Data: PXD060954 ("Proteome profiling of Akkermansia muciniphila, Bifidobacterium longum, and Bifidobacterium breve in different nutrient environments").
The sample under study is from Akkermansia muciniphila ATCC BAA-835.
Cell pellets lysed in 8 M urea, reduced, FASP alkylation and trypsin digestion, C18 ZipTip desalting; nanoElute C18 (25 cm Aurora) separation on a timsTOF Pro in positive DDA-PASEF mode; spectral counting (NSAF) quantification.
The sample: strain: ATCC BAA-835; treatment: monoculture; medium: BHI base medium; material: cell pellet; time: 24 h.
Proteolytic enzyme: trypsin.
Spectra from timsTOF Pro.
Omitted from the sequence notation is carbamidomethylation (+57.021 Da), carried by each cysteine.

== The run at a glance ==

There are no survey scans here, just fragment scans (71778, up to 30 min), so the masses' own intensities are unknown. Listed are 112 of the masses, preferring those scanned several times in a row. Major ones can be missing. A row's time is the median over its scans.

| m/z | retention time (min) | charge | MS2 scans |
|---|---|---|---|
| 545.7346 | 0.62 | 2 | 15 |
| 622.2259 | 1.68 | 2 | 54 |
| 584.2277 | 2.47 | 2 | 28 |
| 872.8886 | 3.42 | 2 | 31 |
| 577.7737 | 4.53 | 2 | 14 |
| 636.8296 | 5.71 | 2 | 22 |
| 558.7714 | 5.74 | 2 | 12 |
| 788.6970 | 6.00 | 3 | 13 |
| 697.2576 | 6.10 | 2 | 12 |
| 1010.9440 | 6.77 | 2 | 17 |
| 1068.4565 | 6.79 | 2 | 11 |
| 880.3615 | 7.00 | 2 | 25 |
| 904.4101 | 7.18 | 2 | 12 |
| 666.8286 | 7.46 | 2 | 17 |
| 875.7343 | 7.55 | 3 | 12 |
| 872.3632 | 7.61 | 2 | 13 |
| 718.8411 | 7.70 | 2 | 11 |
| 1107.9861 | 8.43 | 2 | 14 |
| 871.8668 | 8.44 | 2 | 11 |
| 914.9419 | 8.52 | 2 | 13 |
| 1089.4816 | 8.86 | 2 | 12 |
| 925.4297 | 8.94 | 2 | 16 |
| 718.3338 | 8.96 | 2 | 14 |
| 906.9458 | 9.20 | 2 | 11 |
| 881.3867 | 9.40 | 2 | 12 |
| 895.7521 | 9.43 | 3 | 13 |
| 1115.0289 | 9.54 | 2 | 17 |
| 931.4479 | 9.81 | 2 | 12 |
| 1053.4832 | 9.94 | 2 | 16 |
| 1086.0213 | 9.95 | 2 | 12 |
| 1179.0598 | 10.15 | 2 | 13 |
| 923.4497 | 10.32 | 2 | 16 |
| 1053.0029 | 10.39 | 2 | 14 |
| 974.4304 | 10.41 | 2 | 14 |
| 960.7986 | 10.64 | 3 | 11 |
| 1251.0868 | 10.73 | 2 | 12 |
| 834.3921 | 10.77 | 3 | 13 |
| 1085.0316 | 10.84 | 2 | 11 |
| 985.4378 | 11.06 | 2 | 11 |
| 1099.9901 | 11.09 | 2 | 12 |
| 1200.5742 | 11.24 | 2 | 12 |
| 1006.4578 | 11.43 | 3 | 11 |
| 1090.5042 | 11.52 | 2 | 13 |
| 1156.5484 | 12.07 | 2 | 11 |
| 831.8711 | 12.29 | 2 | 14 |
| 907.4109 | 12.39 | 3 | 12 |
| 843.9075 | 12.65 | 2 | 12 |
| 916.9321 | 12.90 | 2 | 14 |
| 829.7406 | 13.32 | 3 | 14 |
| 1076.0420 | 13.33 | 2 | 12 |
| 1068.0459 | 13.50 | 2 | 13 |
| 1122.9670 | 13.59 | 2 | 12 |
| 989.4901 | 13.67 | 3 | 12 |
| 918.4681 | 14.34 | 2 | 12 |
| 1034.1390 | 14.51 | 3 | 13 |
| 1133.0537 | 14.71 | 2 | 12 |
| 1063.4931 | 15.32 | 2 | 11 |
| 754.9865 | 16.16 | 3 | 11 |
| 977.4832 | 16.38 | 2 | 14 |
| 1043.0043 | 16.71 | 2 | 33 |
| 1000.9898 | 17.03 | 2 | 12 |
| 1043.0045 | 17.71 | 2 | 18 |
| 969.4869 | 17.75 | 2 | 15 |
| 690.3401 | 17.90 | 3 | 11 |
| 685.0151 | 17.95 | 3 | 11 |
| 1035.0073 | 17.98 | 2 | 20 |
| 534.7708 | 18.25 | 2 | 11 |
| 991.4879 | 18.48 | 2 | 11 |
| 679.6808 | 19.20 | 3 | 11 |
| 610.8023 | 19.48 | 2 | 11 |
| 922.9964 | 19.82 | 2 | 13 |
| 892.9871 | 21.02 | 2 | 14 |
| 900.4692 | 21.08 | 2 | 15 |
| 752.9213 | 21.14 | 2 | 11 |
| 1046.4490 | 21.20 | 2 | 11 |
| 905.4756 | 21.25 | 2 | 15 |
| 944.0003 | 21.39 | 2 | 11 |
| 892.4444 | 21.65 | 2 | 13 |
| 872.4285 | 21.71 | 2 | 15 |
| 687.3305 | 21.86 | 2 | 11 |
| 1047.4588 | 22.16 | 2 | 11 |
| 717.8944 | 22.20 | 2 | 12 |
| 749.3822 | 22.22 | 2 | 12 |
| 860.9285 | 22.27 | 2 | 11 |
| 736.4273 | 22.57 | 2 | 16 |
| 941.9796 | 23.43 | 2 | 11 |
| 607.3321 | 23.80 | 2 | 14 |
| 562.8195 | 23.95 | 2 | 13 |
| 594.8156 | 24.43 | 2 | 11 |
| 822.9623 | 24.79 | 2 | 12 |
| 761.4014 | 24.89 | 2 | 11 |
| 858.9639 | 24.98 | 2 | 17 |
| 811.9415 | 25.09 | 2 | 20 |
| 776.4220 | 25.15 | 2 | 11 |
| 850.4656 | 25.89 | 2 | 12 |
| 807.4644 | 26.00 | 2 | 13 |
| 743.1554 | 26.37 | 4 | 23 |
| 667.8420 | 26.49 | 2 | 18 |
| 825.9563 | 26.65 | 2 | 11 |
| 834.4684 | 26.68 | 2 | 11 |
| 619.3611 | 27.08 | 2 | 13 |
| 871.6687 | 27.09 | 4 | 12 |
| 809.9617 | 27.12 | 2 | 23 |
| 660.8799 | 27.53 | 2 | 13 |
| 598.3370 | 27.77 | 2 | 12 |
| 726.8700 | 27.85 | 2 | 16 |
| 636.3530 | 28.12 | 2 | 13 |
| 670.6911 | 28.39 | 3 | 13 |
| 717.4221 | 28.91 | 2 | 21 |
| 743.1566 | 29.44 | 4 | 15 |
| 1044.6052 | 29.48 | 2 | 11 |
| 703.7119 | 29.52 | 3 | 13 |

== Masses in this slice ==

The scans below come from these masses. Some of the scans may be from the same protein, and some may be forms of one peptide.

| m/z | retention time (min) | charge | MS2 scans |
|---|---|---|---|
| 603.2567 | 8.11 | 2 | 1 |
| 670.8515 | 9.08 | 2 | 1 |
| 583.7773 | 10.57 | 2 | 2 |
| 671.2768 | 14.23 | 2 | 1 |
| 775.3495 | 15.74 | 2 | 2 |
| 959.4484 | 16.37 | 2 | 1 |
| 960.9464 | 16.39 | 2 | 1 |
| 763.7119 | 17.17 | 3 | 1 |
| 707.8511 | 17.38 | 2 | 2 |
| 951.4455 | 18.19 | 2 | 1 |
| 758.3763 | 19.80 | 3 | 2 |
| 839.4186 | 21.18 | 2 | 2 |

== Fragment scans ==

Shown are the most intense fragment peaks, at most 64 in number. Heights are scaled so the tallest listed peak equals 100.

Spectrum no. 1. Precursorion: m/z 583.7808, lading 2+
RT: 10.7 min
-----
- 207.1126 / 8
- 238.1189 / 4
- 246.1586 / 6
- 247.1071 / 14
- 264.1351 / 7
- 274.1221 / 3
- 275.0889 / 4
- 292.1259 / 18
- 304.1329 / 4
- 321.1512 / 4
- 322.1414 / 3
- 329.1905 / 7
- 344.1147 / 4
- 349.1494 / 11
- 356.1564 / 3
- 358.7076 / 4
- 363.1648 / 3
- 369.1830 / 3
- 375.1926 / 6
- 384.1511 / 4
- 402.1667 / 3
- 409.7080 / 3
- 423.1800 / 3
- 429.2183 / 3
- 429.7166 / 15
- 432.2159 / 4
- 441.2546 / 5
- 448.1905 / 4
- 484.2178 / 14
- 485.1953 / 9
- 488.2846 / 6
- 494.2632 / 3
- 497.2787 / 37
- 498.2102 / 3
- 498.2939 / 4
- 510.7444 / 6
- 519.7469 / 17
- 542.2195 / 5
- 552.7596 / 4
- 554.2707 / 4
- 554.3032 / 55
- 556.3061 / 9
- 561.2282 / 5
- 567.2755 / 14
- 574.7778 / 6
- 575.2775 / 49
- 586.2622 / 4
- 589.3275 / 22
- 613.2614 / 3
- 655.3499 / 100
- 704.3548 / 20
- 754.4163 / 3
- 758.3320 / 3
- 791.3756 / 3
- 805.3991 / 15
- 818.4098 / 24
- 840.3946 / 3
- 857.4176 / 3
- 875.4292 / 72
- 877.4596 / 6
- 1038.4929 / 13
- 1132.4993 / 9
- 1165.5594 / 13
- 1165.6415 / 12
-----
Leading candidate: GAYGYTGPAGPR
Assignment confidence: 0.99
Source protein: Squalene-hopene cyclase-like protein (Amuc_1987, B2UNT2)
Peak assignments: 329.1905 y3 +GPR; 497.2787 y5 +PA; 554.3032 y6 +G; 655.3499 y7 +T; 818.4098 y8 +Y; 409.7080 y8++; 875.4292 y9 +G; 1038.4929 y10 +Y; 519.7469 y10++; 292.1259 b3 +GAY; 349.1494 b4 +G; 613.2614 b6 +YT; 857.4176 y9-H2O; 429.2183 y9-H2O++; 510.7444 y10-H2O++; 264.1351 a3; 321.1512 a4; 574.7778 parent-H2O++; 384.1511 internal-YGY

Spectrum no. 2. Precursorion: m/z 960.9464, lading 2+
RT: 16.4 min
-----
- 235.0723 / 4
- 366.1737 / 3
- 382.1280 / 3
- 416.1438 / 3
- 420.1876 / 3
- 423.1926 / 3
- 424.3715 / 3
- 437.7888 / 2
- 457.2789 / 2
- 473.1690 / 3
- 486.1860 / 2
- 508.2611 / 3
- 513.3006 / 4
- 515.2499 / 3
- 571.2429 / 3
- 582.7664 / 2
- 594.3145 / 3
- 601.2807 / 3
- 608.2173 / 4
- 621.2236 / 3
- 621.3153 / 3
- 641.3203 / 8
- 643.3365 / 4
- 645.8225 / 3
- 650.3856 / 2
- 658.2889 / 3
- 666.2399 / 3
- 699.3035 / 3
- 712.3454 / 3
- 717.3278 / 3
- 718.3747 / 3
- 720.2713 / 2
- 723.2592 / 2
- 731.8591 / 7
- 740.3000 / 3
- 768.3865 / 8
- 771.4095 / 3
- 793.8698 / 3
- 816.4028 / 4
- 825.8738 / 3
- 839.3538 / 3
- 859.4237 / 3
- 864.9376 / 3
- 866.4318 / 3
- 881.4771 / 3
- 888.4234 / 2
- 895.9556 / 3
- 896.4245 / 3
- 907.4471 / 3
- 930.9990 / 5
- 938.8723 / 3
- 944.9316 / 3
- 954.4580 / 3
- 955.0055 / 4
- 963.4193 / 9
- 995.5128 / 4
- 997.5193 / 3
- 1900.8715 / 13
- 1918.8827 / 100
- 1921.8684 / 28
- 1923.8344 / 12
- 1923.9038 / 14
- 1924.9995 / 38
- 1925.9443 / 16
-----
Leading candidate: SGSAM[+15.9949]SADTVNIFNSATTK isolated at M+3
Assignment confidence: 0.75
Source protein: Uncharacterized protein (Amuc_0826, B2UQC4), if the peptide is right
Peak assignments: 621.3153 y6; 768.3865 y7 +F; 881.4771 y8 +I; 995.5128 y9 +N; 723.2592 b8

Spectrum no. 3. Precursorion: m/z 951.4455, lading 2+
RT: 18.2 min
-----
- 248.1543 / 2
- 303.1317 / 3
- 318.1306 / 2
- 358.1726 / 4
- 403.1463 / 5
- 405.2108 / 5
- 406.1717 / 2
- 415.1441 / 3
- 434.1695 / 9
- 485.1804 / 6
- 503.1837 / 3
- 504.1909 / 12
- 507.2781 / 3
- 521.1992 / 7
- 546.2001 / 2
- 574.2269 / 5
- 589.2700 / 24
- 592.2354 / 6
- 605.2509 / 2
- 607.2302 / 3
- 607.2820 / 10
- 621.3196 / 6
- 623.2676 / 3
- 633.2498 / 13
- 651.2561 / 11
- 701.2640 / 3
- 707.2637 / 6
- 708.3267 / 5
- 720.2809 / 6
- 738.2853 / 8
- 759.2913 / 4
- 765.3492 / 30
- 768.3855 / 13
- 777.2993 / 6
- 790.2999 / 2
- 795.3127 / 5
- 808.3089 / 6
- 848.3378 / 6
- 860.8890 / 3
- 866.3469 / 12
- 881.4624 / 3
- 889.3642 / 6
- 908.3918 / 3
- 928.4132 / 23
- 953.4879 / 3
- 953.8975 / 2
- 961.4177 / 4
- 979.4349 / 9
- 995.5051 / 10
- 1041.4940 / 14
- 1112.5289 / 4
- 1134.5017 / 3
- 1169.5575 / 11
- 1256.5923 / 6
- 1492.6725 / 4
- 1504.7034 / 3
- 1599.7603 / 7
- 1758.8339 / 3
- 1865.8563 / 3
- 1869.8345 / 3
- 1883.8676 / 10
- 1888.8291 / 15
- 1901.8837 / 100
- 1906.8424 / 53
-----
Leading candidate: SGSAMSADTVNIFNSATTK
Assignment confidence: 0.99
Source protein: Uncharacterized protein (Amuc_0826, B2UQC4)
Peak assignments: 507.2781 y5; 621.3196 y6 +N; 768.3855 y7 +F; 881.4624 y8 +I; 995.5051 y9 +N; 1599.7603 y15; 303.1317 b4; 434.1695 b5 +M; 521.1992 b6 +S; 592.2354 b7 +A; 707.2637 b8 +D; 808.3089 b9 +T; 1134.5017 b12 +VNI; 503.1837 b6-H2O; 574.2269 b7-H2O; 790.2999 b9-H2O; 889.3642 b10-H2O; 406.1717 a5; 1901.8837 parent

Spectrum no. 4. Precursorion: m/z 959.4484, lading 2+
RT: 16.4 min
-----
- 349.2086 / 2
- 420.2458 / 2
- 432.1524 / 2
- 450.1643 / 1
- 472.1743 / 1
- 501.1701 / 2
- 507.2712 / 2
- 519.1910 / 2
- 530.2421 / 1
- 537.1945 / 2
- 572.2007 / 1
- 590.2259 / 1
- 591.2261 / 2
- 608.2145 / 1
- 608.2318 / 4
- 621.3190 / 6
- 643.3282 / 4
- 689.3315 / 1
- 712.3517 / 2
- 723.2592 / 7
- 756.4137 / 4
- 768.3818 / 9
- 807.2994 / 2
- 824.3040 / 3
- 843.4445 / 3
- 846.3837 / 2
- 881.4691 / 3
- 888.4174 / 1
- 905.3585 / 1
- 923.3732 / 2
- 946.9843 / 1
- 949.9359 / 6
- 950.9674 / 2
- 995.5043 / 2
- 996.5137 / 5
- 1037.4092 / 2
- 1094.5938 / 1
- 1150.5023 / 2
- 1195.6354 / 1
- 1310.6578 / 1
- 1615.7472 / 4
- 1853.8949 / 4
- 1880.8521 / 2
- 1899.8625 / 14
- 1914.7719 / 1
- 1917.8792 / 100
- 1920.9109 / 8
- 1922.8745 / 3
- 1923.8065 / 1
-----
Relative to scan 3, the neutral mass is about 16.01 Da heavier. Recurring here: scan 3's y5, y6, y7, y8 and y9. Moved by the same mass: that scan's b5 to 450.1643, b6 to 537.1945, b7 to 608.2318, b8 to 723.2592, b9 to 824.3040.
Leading candidate: SGSAM[+15.9949]SADTVNIFNSATTK
Assignment confidence: 0.99
Source protein: Uncharacterized protein (Amuc_0826, B2UQC4)
Peak assignments: 349.2086 y3 +TTK; 420.2458 y4 +A; 507.2712 y5 +S; 621.3190 y6 +N; 768.3818 y7 +F; 881.4691 y8 +I; 995.5043 y9 +N; 1094.5938 y10 +V; 1195.6354 y11 +T; 1310.6578 y12 +D; 1615.7472 y15 +M[+15.9949]SA; 450.1643 b5; 537.1945 b6 +S; 608.2318 b7 +A; 723.2592 b8 +D; 824.3040 b9 +T; 923.3732 b10 +V; 1037.4092 b11 +N; 1150.5023 b12 +I; 432.1524 b5-H2O; 519.1910 b6-H2O; 590.2259 b7-H2O; 905.3585 b10-H2O; 1917.8792 parent

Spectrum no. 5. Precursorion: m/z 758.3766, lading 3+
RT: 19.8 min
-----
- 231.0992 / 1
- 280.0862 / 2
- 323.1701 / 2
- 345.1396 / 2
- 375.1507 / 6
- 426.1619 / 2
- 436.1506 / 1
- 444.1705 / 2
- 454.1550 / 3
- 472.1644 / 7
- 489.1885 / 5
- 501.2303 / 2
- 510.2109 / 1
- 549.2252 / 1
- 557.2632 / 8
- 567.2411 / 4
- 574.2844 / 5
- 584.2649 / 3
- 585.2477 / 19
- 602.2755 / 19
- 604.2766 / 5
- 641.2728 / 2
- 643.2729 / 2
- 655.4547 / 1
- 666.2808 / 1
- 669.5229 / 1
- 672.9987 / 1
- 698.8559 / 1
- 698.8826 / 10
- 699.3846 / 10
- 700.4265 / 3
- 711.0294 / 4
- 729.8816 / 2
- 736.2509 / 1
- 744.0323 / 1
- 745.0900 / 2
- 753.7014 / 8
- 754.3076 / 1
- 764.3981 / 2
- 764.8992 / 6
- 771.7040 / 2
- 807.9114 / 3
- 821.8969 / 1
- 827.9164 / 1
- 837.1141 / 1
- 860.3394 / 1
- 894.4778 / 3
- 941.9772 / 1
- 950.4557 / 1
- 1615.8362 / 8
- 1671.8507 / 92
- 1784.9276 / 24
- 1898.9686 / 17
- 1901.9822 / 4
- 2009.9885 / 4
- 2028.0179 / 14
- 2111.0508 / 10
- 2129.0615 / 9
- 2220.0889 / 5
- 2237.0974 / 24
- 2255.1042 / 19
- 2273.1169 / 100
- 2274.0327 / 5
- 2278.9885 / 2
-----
Leading candidate: GSTENIGSMPVFSHEPLTITR
Assignment confidence: 0.90
Source protein: Uncharacterized protein (Amuc_0826, B2UQC4)
Peak assignments: 700.4265 y6; 698.8826 y12++; 764.3981 y13++ +M; 807.9114 y14++ +S; 1671.8507 y15 +G; 1784.9276 y16 +I; 1898.9686 y17 +N; 2028.0179 y18 +E; 2129.0615 y19 +T; 375.1507 b4; 489.1885 b5 +N; 602.2755 b6 +I; 827.9164 y15-NH3++; 2009.9885 y18-H2O; 2111.0508 y19-H2O; 472.1644 b5-NH3; 584.2649 b6-H2O; 585.2477 b6-NH3; 860.3394 b9-NH3; 574.2844 a6; 2273.1169 parent; 345.1396 internal-TEN; 699.3846 y12++ 13C

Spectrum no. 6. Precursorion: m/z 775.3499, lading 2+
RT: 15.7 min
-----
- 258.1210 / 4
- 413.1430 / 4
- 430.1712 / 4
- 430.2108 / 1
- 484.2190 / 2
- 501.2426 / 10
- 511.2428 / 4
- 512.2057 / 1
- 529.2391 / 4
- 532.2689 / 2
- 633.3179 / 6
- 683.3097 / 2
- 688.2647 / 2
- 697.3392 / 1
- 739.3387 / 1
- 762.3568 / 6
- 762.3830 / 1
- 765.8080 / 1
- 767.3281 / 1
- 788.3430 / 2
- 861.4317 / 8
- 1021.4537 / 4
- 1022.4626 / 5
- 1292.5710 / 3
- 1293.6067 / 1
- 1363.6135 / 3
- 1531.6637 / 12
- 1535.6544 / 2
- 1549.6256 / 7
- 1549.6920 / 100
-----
Leading candidate: WAGDVCVETDEIR
Assignment confidence: 0.99
Source protein: YkgJ family cysteine cluster protein (Amuc_1893, B2UN96)
Peak assignments: 532.2689 y4; 633.3179 y5 +T; 762.3568 y6 +E; 861.4317 y7 +V; 1021.4537 y8 +C; 511.2428 y8++; 1292.5710 y11 +GDV; 1363.6135 y12 +A; 258.1210 b2 +WA; 430.1712 b4 +GD; 529.2391 b5 +V; 788.3430 b7 +CV; 501.2426 a5; 1549.6920 parent; 1022.4626 y8 13C

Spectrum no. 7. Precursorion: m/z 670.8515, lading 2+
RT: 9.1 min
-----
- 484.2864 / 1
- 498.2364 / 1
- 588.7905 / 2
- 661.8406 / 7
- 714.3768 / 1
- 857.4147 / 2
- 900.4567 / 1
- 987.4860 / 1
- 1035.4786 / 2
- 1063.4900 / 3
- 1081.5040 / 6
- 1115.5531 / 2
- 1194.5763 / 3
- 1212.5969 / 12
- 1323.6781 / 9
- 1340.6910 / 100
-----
Leading candidate: KPGASWTEHSIK
Assignment confidence: 0.99
Source protein: Uncharacterized protein (Amuc_0826, B2UQC4)
Peak assignments: 484.2864 y4; 714.3768 y6 +TE; 900.4567 y7 +W; 987.4860 y8 +S; 1115.5531 y10 +GA; 1212.5969 y11 +P; 857.4147 b8; 1081.5040 b10 +HS; 1063.4900 b10-H2O; 588.7905 b11-H2O++; 661.8406 parent-H2O++; 1340.6910 parent

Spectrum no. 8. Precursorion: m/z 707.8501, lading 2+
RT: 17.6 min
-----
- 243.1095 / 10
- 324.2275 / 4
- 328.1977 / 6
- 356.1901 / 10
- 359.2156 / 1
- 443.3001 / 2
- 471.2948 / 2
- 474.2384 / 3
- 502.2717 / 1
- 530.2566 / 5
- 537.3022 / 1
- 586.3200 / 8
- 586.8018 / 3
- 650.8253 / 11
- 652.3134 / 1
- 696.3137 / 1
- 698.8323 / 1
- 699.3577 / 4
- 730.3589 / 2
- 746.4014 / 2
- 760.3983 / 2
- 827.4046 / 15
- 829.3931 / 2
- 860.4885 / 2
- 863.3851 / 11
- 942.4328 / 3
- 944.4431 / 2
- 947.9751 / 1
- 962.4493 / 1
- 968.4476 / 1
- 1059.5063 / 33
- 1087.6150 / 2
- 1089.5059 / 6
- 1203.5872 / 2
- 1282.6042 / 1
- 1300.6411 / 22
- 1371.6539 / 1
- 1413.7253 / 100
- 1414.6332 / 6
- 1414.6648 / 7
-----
Leading candidate: NAGIPVPDEAFER
Assignment confidence: 0.90
Source protein: Squalene-hopene cyclase-like protein (Amuc_1987, B2UNT2)
Peak assignments: 863.3851 y7; 962.4493 y8 +V; 1059.5063 y9 +P; 530.2566 y9++; 586.8018 y10++ +I; 1300.6411 y12 +AG; 650.8253 y12++; 243.1095 b3 +NAG; 356.1901 b4 +I; 944.4431 y8-H2O; 328.1977 a4
Further peaks fit a co-eluting peptide: LPIFDPNNNGGVR (2+, m/z 706.87): 324.2275 b3; 471.2948 b4; 502.2717 y5; 586.3200 b5; 730.3589 y7; 827.4046 y8; 942.4328 y9; 1089.5059 y10

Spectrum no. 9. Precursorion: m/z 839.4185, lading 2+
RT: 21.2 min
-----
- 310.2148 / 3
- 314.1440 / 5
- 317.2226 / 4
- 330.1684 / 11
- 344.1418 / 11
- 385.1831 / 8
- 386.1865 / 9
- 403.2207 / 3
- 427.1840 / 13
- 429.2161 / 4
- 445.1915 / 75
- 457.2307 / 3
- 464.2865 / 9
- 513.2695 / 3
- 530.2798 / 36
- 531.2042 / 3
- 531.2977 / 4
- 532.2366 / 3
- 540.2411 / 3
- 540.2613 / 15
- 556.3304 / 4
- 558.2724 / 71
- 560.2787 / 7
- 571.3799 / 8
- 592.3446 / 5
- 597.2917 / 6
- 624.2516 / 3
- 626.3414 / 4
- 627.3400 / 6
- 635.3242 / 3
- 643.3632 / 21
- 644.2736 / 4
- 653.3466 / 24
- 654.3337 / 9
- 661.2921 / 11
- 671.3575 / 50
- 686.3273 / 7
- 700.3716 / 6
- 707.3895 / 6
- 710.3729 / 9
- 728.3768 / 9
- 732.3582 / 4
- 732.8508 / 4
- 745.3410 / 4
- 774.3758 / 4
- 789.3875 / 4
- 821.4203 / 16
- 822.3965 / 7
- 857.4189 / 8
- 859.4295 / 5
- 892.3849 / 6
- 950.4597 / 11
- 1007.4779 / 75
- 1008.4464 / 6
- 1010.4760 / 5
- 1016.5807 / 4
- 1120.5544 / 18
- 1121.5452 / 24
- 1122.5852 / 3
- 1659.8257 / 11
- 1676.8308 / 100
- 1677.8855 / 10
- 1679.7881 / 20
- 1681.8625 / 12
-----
Leading candidate: TLDDILGEDNQFGLK
Assignment confidence: 0.99
Source protein: Uncharacterized protein (Amuc_0826, B2UQC4)
Peak assignments: 317.2226 y3 +GLK; 464.2865 y4 +F; 592.3446 y5 +Q; 821.4203 y7 +DN; 950.4597 y8 +E; 1007.4779 y9 +G; 1120.5544 y10 +L; 732.3582 y13++ +DDI; 330.1684 b3 +TLD; 445.1915 b4 +D; 558.2724 b5 +I; 671.3575 b6 +L; 728.3768 b7 +G; 857.4189 b8 +E; 427.1840 b4-H2O; 540.2613 b5-H2O; 653.3466 b6-H2O; 710.3729 b7-H2O; 530.2798 a5; 643.3632 a6; 344.1418 internal-LDD; 457.2307 internal-LDDI
Further peaks fit a co-eluting peptide: NQAAFEINDTLLISK (2+, m/z 838.94): 314.1440 b3; 385.1831 b4; 661.2921 b6; 774.3758 b7

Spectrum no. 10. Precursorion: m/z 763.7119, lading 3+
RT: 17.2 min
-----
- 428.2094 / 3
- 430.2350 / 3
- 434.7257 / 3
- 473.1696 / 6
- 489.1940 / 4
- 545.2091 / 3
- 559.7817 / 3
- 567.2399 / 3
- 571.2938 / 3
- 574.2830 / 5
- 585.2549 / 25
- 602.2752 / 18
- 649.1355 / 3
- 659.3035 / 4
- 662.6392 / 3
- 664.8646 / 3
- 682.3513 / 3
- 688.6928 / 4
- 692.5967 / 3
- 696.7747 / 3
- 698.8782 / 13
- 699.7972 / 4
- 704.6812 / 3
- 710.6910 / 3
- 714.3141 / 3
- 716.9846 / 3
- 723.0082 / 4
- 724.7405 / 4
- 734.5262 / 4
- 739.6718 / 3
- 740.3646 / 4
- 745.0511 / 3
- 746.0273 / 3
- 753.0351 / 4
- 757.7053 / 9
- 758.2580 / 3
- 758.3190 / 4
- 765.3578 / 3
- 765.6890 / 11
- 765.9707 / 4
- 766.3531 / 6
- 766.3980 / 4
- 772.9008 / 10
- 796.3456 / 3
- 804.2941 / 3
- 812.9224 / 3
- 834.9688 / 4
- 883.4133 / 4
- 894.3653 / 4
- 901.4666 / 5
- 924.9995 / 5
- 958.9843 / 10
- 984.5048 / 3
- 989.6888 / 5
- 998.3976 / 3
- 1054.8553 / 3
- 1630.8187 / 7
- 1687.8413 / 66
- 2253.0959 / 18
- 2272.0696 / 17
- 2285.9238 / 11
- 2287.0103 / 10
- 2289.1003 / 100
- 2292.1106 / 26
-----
Relative to scan 5, the neutral mass is about 16.01 Da heavier. Recurring here: scan 5's b5, b6 and y12++. Shifted by that mass: that scan's y15 to 1687.8413.
Leading candidate: GSTENIGSM[+15.9949]PVFSHEPLTITR
Assignment confidence: 0.60
Source protein: Uncharacterized protein (Amuc_0826, B2UQC4), if the peptide is right
Peak assignments: 698.8782 y12++; 1630.8187 y14 +SM[+15.9949]; 1687.8413 y15 +G; 489.1940 b5; 602.2752 b6 +I; 659.3035 b7 +G; 585.2549 b6-NH3; 574.2830 a6; 757.7053 parent-H2O+++; 2289.1003 parent

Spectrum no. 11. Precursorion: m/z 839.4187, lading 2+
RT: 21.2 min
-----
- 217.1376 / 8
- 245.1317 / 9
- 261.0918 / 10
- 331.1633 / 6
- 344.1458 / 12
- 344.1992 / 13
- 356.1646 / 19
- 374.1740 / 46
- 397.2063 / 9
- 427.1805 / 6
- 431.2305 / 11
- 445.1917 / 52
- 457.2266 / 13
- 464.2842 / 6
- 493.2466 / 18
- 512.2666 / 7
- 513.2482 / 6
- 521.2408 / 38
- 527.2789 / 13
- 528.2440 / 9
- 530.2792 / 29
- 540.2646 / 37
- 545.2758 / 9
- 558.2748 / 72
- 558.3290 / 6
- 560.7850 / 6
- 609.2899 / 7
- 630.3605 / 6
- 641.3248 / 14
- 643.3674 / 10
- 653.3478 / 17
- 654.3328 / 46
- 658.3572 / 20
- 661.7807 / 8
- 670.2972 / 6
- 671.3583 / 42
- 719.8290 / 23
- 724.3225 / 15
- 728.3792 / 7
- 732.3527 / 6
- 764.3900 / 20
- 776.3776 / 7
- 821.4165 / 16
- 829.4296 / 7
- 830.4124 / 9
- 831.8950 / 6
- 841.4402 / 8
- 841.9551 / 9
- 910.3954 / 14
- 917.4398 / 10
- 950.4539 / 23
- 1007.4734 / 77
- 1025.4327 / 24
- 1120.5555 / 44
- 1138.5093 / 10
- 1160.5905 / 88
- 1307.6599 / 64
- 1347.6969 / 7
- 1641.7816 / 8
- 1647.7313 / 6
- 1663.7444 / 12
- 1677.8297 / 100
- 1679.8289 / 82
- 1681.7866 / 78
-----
The same precursor as scan 9 and at about the same time. Recurring here: that scan's b6, b7, y4, y7, y8, y9, y10 and y13++.
Leading candidate: TLDDILGEDNQFGLK
Assignment confidence: 0.99
Source protein: Uncharacterized protein (Amuc_0826, B2UQC4)
Peak assignments: 464.2842 y4; 821.4165 y7 +DNQ; 950.4539 y8 +E; 1007.4734 y9 +G; 1120.5555 y10 +L; 560.7850 y10++; 732.3527 y13++ +DDI; 445.1917 b4; 558.2748 b5 +I; 671.3583 b6 +L; 728.3792 b7 +G; 427.1805 b4-H2O; 540.2646 b5-H2O; 653.3478 b6-H2O; 530.2792 a5; 643.3674 a6; 830.4124 parent-H2O++; 1677.8297 parent; 344.1458 internal-LDD; 457.2266 internal-LDDI

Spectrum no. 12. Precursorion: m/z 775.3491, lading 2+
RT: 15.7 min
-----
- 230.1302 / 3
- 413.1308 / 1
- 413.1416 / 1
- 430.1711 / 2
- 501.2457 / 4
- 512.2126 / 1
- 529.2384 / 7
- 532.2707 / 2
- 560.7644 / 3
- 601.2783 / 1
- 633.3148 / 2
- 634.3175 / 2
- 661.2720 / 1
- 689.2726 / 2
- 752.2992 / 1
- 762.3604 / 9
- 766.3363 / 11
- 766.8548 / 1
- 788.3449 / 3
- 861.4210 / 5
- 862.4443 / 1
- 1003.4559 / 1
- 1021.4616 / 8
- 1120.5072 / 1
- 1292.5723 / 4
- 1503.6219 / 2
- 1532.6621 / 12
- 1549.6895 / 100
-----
Same precursor as scan 6 and at about the same time. Shared peaks include that scan's b5, b7, y4, y5, y6, y7, y8 and y11.
Leading candidate: WAGDVCVETDEIR
Assignment confidence: 0.99
Source protein: YkgJ family cysteine cluster protein (Amuc_1893, B2UN96)
Peak assignments: 532.2707 y4; 633.3148 y5 +T; 762.3604 y6 +E; 861.4210 y7 +V; 1021.4616 y8 +C; 560.7644 y9++ +V; 1292.5723 y11 +GD; 430.1711 b4; 529.2384 b5 +V; 689.2726 b6 +C; 788.3449 b7 +V; 1003.4559 y8-H2O; 230.1302 a2; 501.2457 a5; 661.2720 a6; 766.3363 parent-H2O++; 1549.6895 parent

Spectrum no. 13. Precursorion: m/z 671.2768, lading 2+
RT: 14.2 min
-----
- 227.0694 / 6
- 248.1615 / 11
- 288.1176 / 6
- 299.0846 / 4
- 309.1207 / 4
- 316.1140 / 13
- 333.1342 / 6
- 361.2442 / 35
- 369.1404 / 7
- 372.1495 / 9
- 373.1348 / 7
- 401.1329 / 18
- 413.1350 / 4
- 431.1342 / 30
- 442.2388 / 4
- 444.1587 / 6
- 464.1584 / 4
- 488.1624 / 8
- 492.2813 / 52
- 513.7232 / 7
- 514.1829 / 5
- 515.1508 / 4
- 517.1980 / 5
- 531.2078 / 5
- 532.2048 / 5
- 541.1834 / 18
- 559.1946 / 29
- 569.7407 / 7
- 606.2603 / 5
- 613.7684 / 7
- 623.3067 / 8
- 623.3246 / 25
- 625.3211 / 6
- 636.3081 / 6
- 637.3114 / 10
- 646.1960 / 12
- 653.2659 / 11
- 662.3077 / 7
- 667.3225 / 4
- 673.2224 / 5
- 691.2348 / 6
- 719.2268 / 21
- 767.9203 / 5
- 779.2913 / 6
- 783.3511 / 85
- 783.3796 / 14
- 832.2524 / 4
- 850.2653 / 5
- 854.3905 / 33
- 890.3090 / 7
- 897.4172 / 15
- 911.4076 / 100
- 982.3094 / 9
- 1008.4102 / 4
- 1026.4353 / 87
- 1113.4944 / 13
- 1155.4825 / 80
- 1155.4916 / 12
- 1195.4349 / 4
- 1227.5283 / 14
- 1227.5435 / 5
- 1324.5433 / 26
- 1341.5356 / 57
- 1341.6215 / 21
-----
Leading candidate: DAEDGACMMLTK
Assignment confidence: 0.99
Source protein: YkgJ family cysteine cluster protein (Amuc_1893, B2UN96)
Peak assignments: 248.1615 y2 +TK; 361.2442 y3 +L; 492.2813 y4 +M; 623.3246 y5 +M; 783.3511 y6 +C; 854.3905 y7 +A; 911.4076 y8 +G; 1026.4353 y9 +D; 513.7232 y9++; 1155.4825 y10 +E; 613.7684 y11++ +A; 316.1140 b3 +DAE; 431.1342 b4 +D; 488.1624 b5 +G; 559.1946 b6 +A; 719.2268 b7 +C; 850.2653 b8 +M; 1195.4349 b11 +MLT; 569.7407 y10-NH3++; 413.1350 b4-H2O; 541.1834 b6-H2O; 832.2524 b8-H2O; 288.1176 a3; 691.2348 a7; 1341.5356 parent; 373.1348 internal-AEDG
Further peaks fit a co-eluting peptide: INSENFGQFER (2+, m/z 670.81): 636.3081 y5; 783.3796 y6; 897.4172 y7; 1113.4944 y9; 1227.5283 y10

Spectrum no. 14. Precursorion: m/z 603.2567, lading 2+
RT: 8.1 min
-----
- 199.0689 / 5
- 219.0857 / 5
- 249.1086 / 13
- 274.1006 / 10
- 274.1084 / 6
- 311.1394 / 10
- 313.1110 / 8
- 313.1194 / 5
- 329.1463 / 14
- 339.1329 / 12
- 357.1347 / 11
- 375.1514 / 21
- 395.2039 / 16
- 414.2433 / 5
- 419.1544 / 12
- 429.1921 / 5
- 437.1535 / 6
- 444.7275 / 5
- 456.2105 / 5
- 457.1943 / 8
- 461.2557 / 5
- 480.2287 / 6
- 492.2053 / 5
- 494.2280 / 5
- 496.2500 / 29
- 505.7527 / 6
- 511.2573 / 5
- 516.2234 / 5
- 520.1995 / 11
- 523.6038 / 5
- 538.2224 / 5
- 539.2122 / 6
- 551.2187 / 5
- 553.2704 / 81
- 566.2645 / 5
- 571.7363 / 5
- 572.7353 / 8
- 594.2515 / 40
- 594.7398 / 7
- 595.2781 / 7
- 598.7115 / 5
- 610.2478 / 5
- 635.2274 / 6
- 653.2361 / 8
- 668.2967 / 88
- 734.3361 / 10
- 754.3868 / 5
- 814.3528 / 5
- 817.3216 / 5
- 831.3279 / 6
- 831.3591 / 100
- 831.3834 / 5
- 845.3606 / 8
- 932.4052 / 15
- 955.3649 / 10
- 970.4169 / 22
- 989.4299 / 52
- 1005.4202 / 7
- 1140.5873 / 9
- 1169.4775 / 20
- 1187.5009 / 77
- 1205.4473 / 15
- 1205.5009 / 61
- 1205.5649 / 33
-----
Leading candidate: TDGTYDGTYGR
Assignment confidence: 0.99
Source protein: Squalene-hopene cyclase-like protein (Amuc_1987, B2UNT2)
Peak assignments: 395.2039 y3 +YGR; 496.2500 y4 +T; 553.2704 y5 +G; 668.2967 y6 +D; 831.3591 y7 +Y; 932.4052 y8 +T; 989.4299 y9 +G; 274.1006 b3 +TDG; 375.1514 b4 +T; 653.2361 b6 +YD; 199.0689 b2-H2O; 357.1347 b4-H2O; 520.1995 b5-H2O; 635.2274 b6-H2O; 594.2515 parent-H2O++; 594.7398 parent-NH3++; 1205.5009 parent

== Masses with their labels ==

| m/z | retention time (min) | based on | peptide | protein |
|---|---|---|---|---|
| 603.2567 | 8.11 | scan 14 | TDGTYDGTYGR | Squalene-hopene cyclase-like protein (B2UNT2) |
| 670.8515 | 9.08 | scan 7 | KPGASWTEHSIK | Uncharacterized protein (B2UQC4) |
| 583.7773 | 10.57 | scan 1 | GAYGYTGPAGPR | Squalene-hopene cyclase-like protein (B2UNT2) |
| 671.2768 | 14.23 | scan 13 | DAEDGACMMLTK | YkgJ family cysteine cluster protein (B2UN96) |
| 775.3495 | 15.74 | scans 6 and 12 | WAGDVCVETDEIR | YkgJ family cysteine cluster protein (B2UN96) |
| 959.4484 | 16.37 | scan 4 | SGSAM[+15.9949]SADTVNIFNSATTK | Uncharacterized protein (B2UQC4) |
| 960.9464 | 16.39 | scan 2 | SGSAM[+15.9949]SADTVNIFNSATTK isolated at M+3 (uncertain) | Uncharacterized protein (B2UQC4), if the peptide is right |
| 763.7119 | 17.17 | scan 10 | GSTENIGSM[+15.9949]PVFSHEPLTITR (uncertain) | Uncharacterized protein (B2UQC4), if the peptide is right |
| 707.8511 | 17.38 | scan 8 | NAGIPVPDEAFER | Squalene-hopene cyclase-like protein (B2UNT2) |
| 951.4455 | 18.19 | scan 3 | SGSAMSADTVNIFNSATTK | Uncharacterized protein (B2UQC4) |
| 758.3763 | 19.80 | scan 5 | GSTENIGSMPVFSHEPLTITR | Uncharacterized protein (B2UQC4) |
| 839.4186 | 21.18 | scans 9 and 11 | TLDDILGEDNQFGLK | Uncharacterized protein (B2UQC4) |

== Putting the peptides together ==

- Scans 1, 8 and 14: 3 peptides of Squalene-hopene cyclase-like protein (Amuc_1987, B2UNT2). These scans cover residues 56-66, 187-199 and 212-223 of its 333 residues.
- Scans 3, 4, 5, 7, 9 and 11: 4 peptides of Uncharacterized protein (Amuc_0826, B2UQC4). These scans cover residues 118-129, 155-188 and 202-222 of its 336 residues. Scans 2 and 10 may belong here too.
- Scans 6, 12 and 13: 2 peptides of YkgJ family cysteine cluster protein (Amuc_1893, B2UN96). These scans cover residues 23-35 and 66-77 of its 117 residues.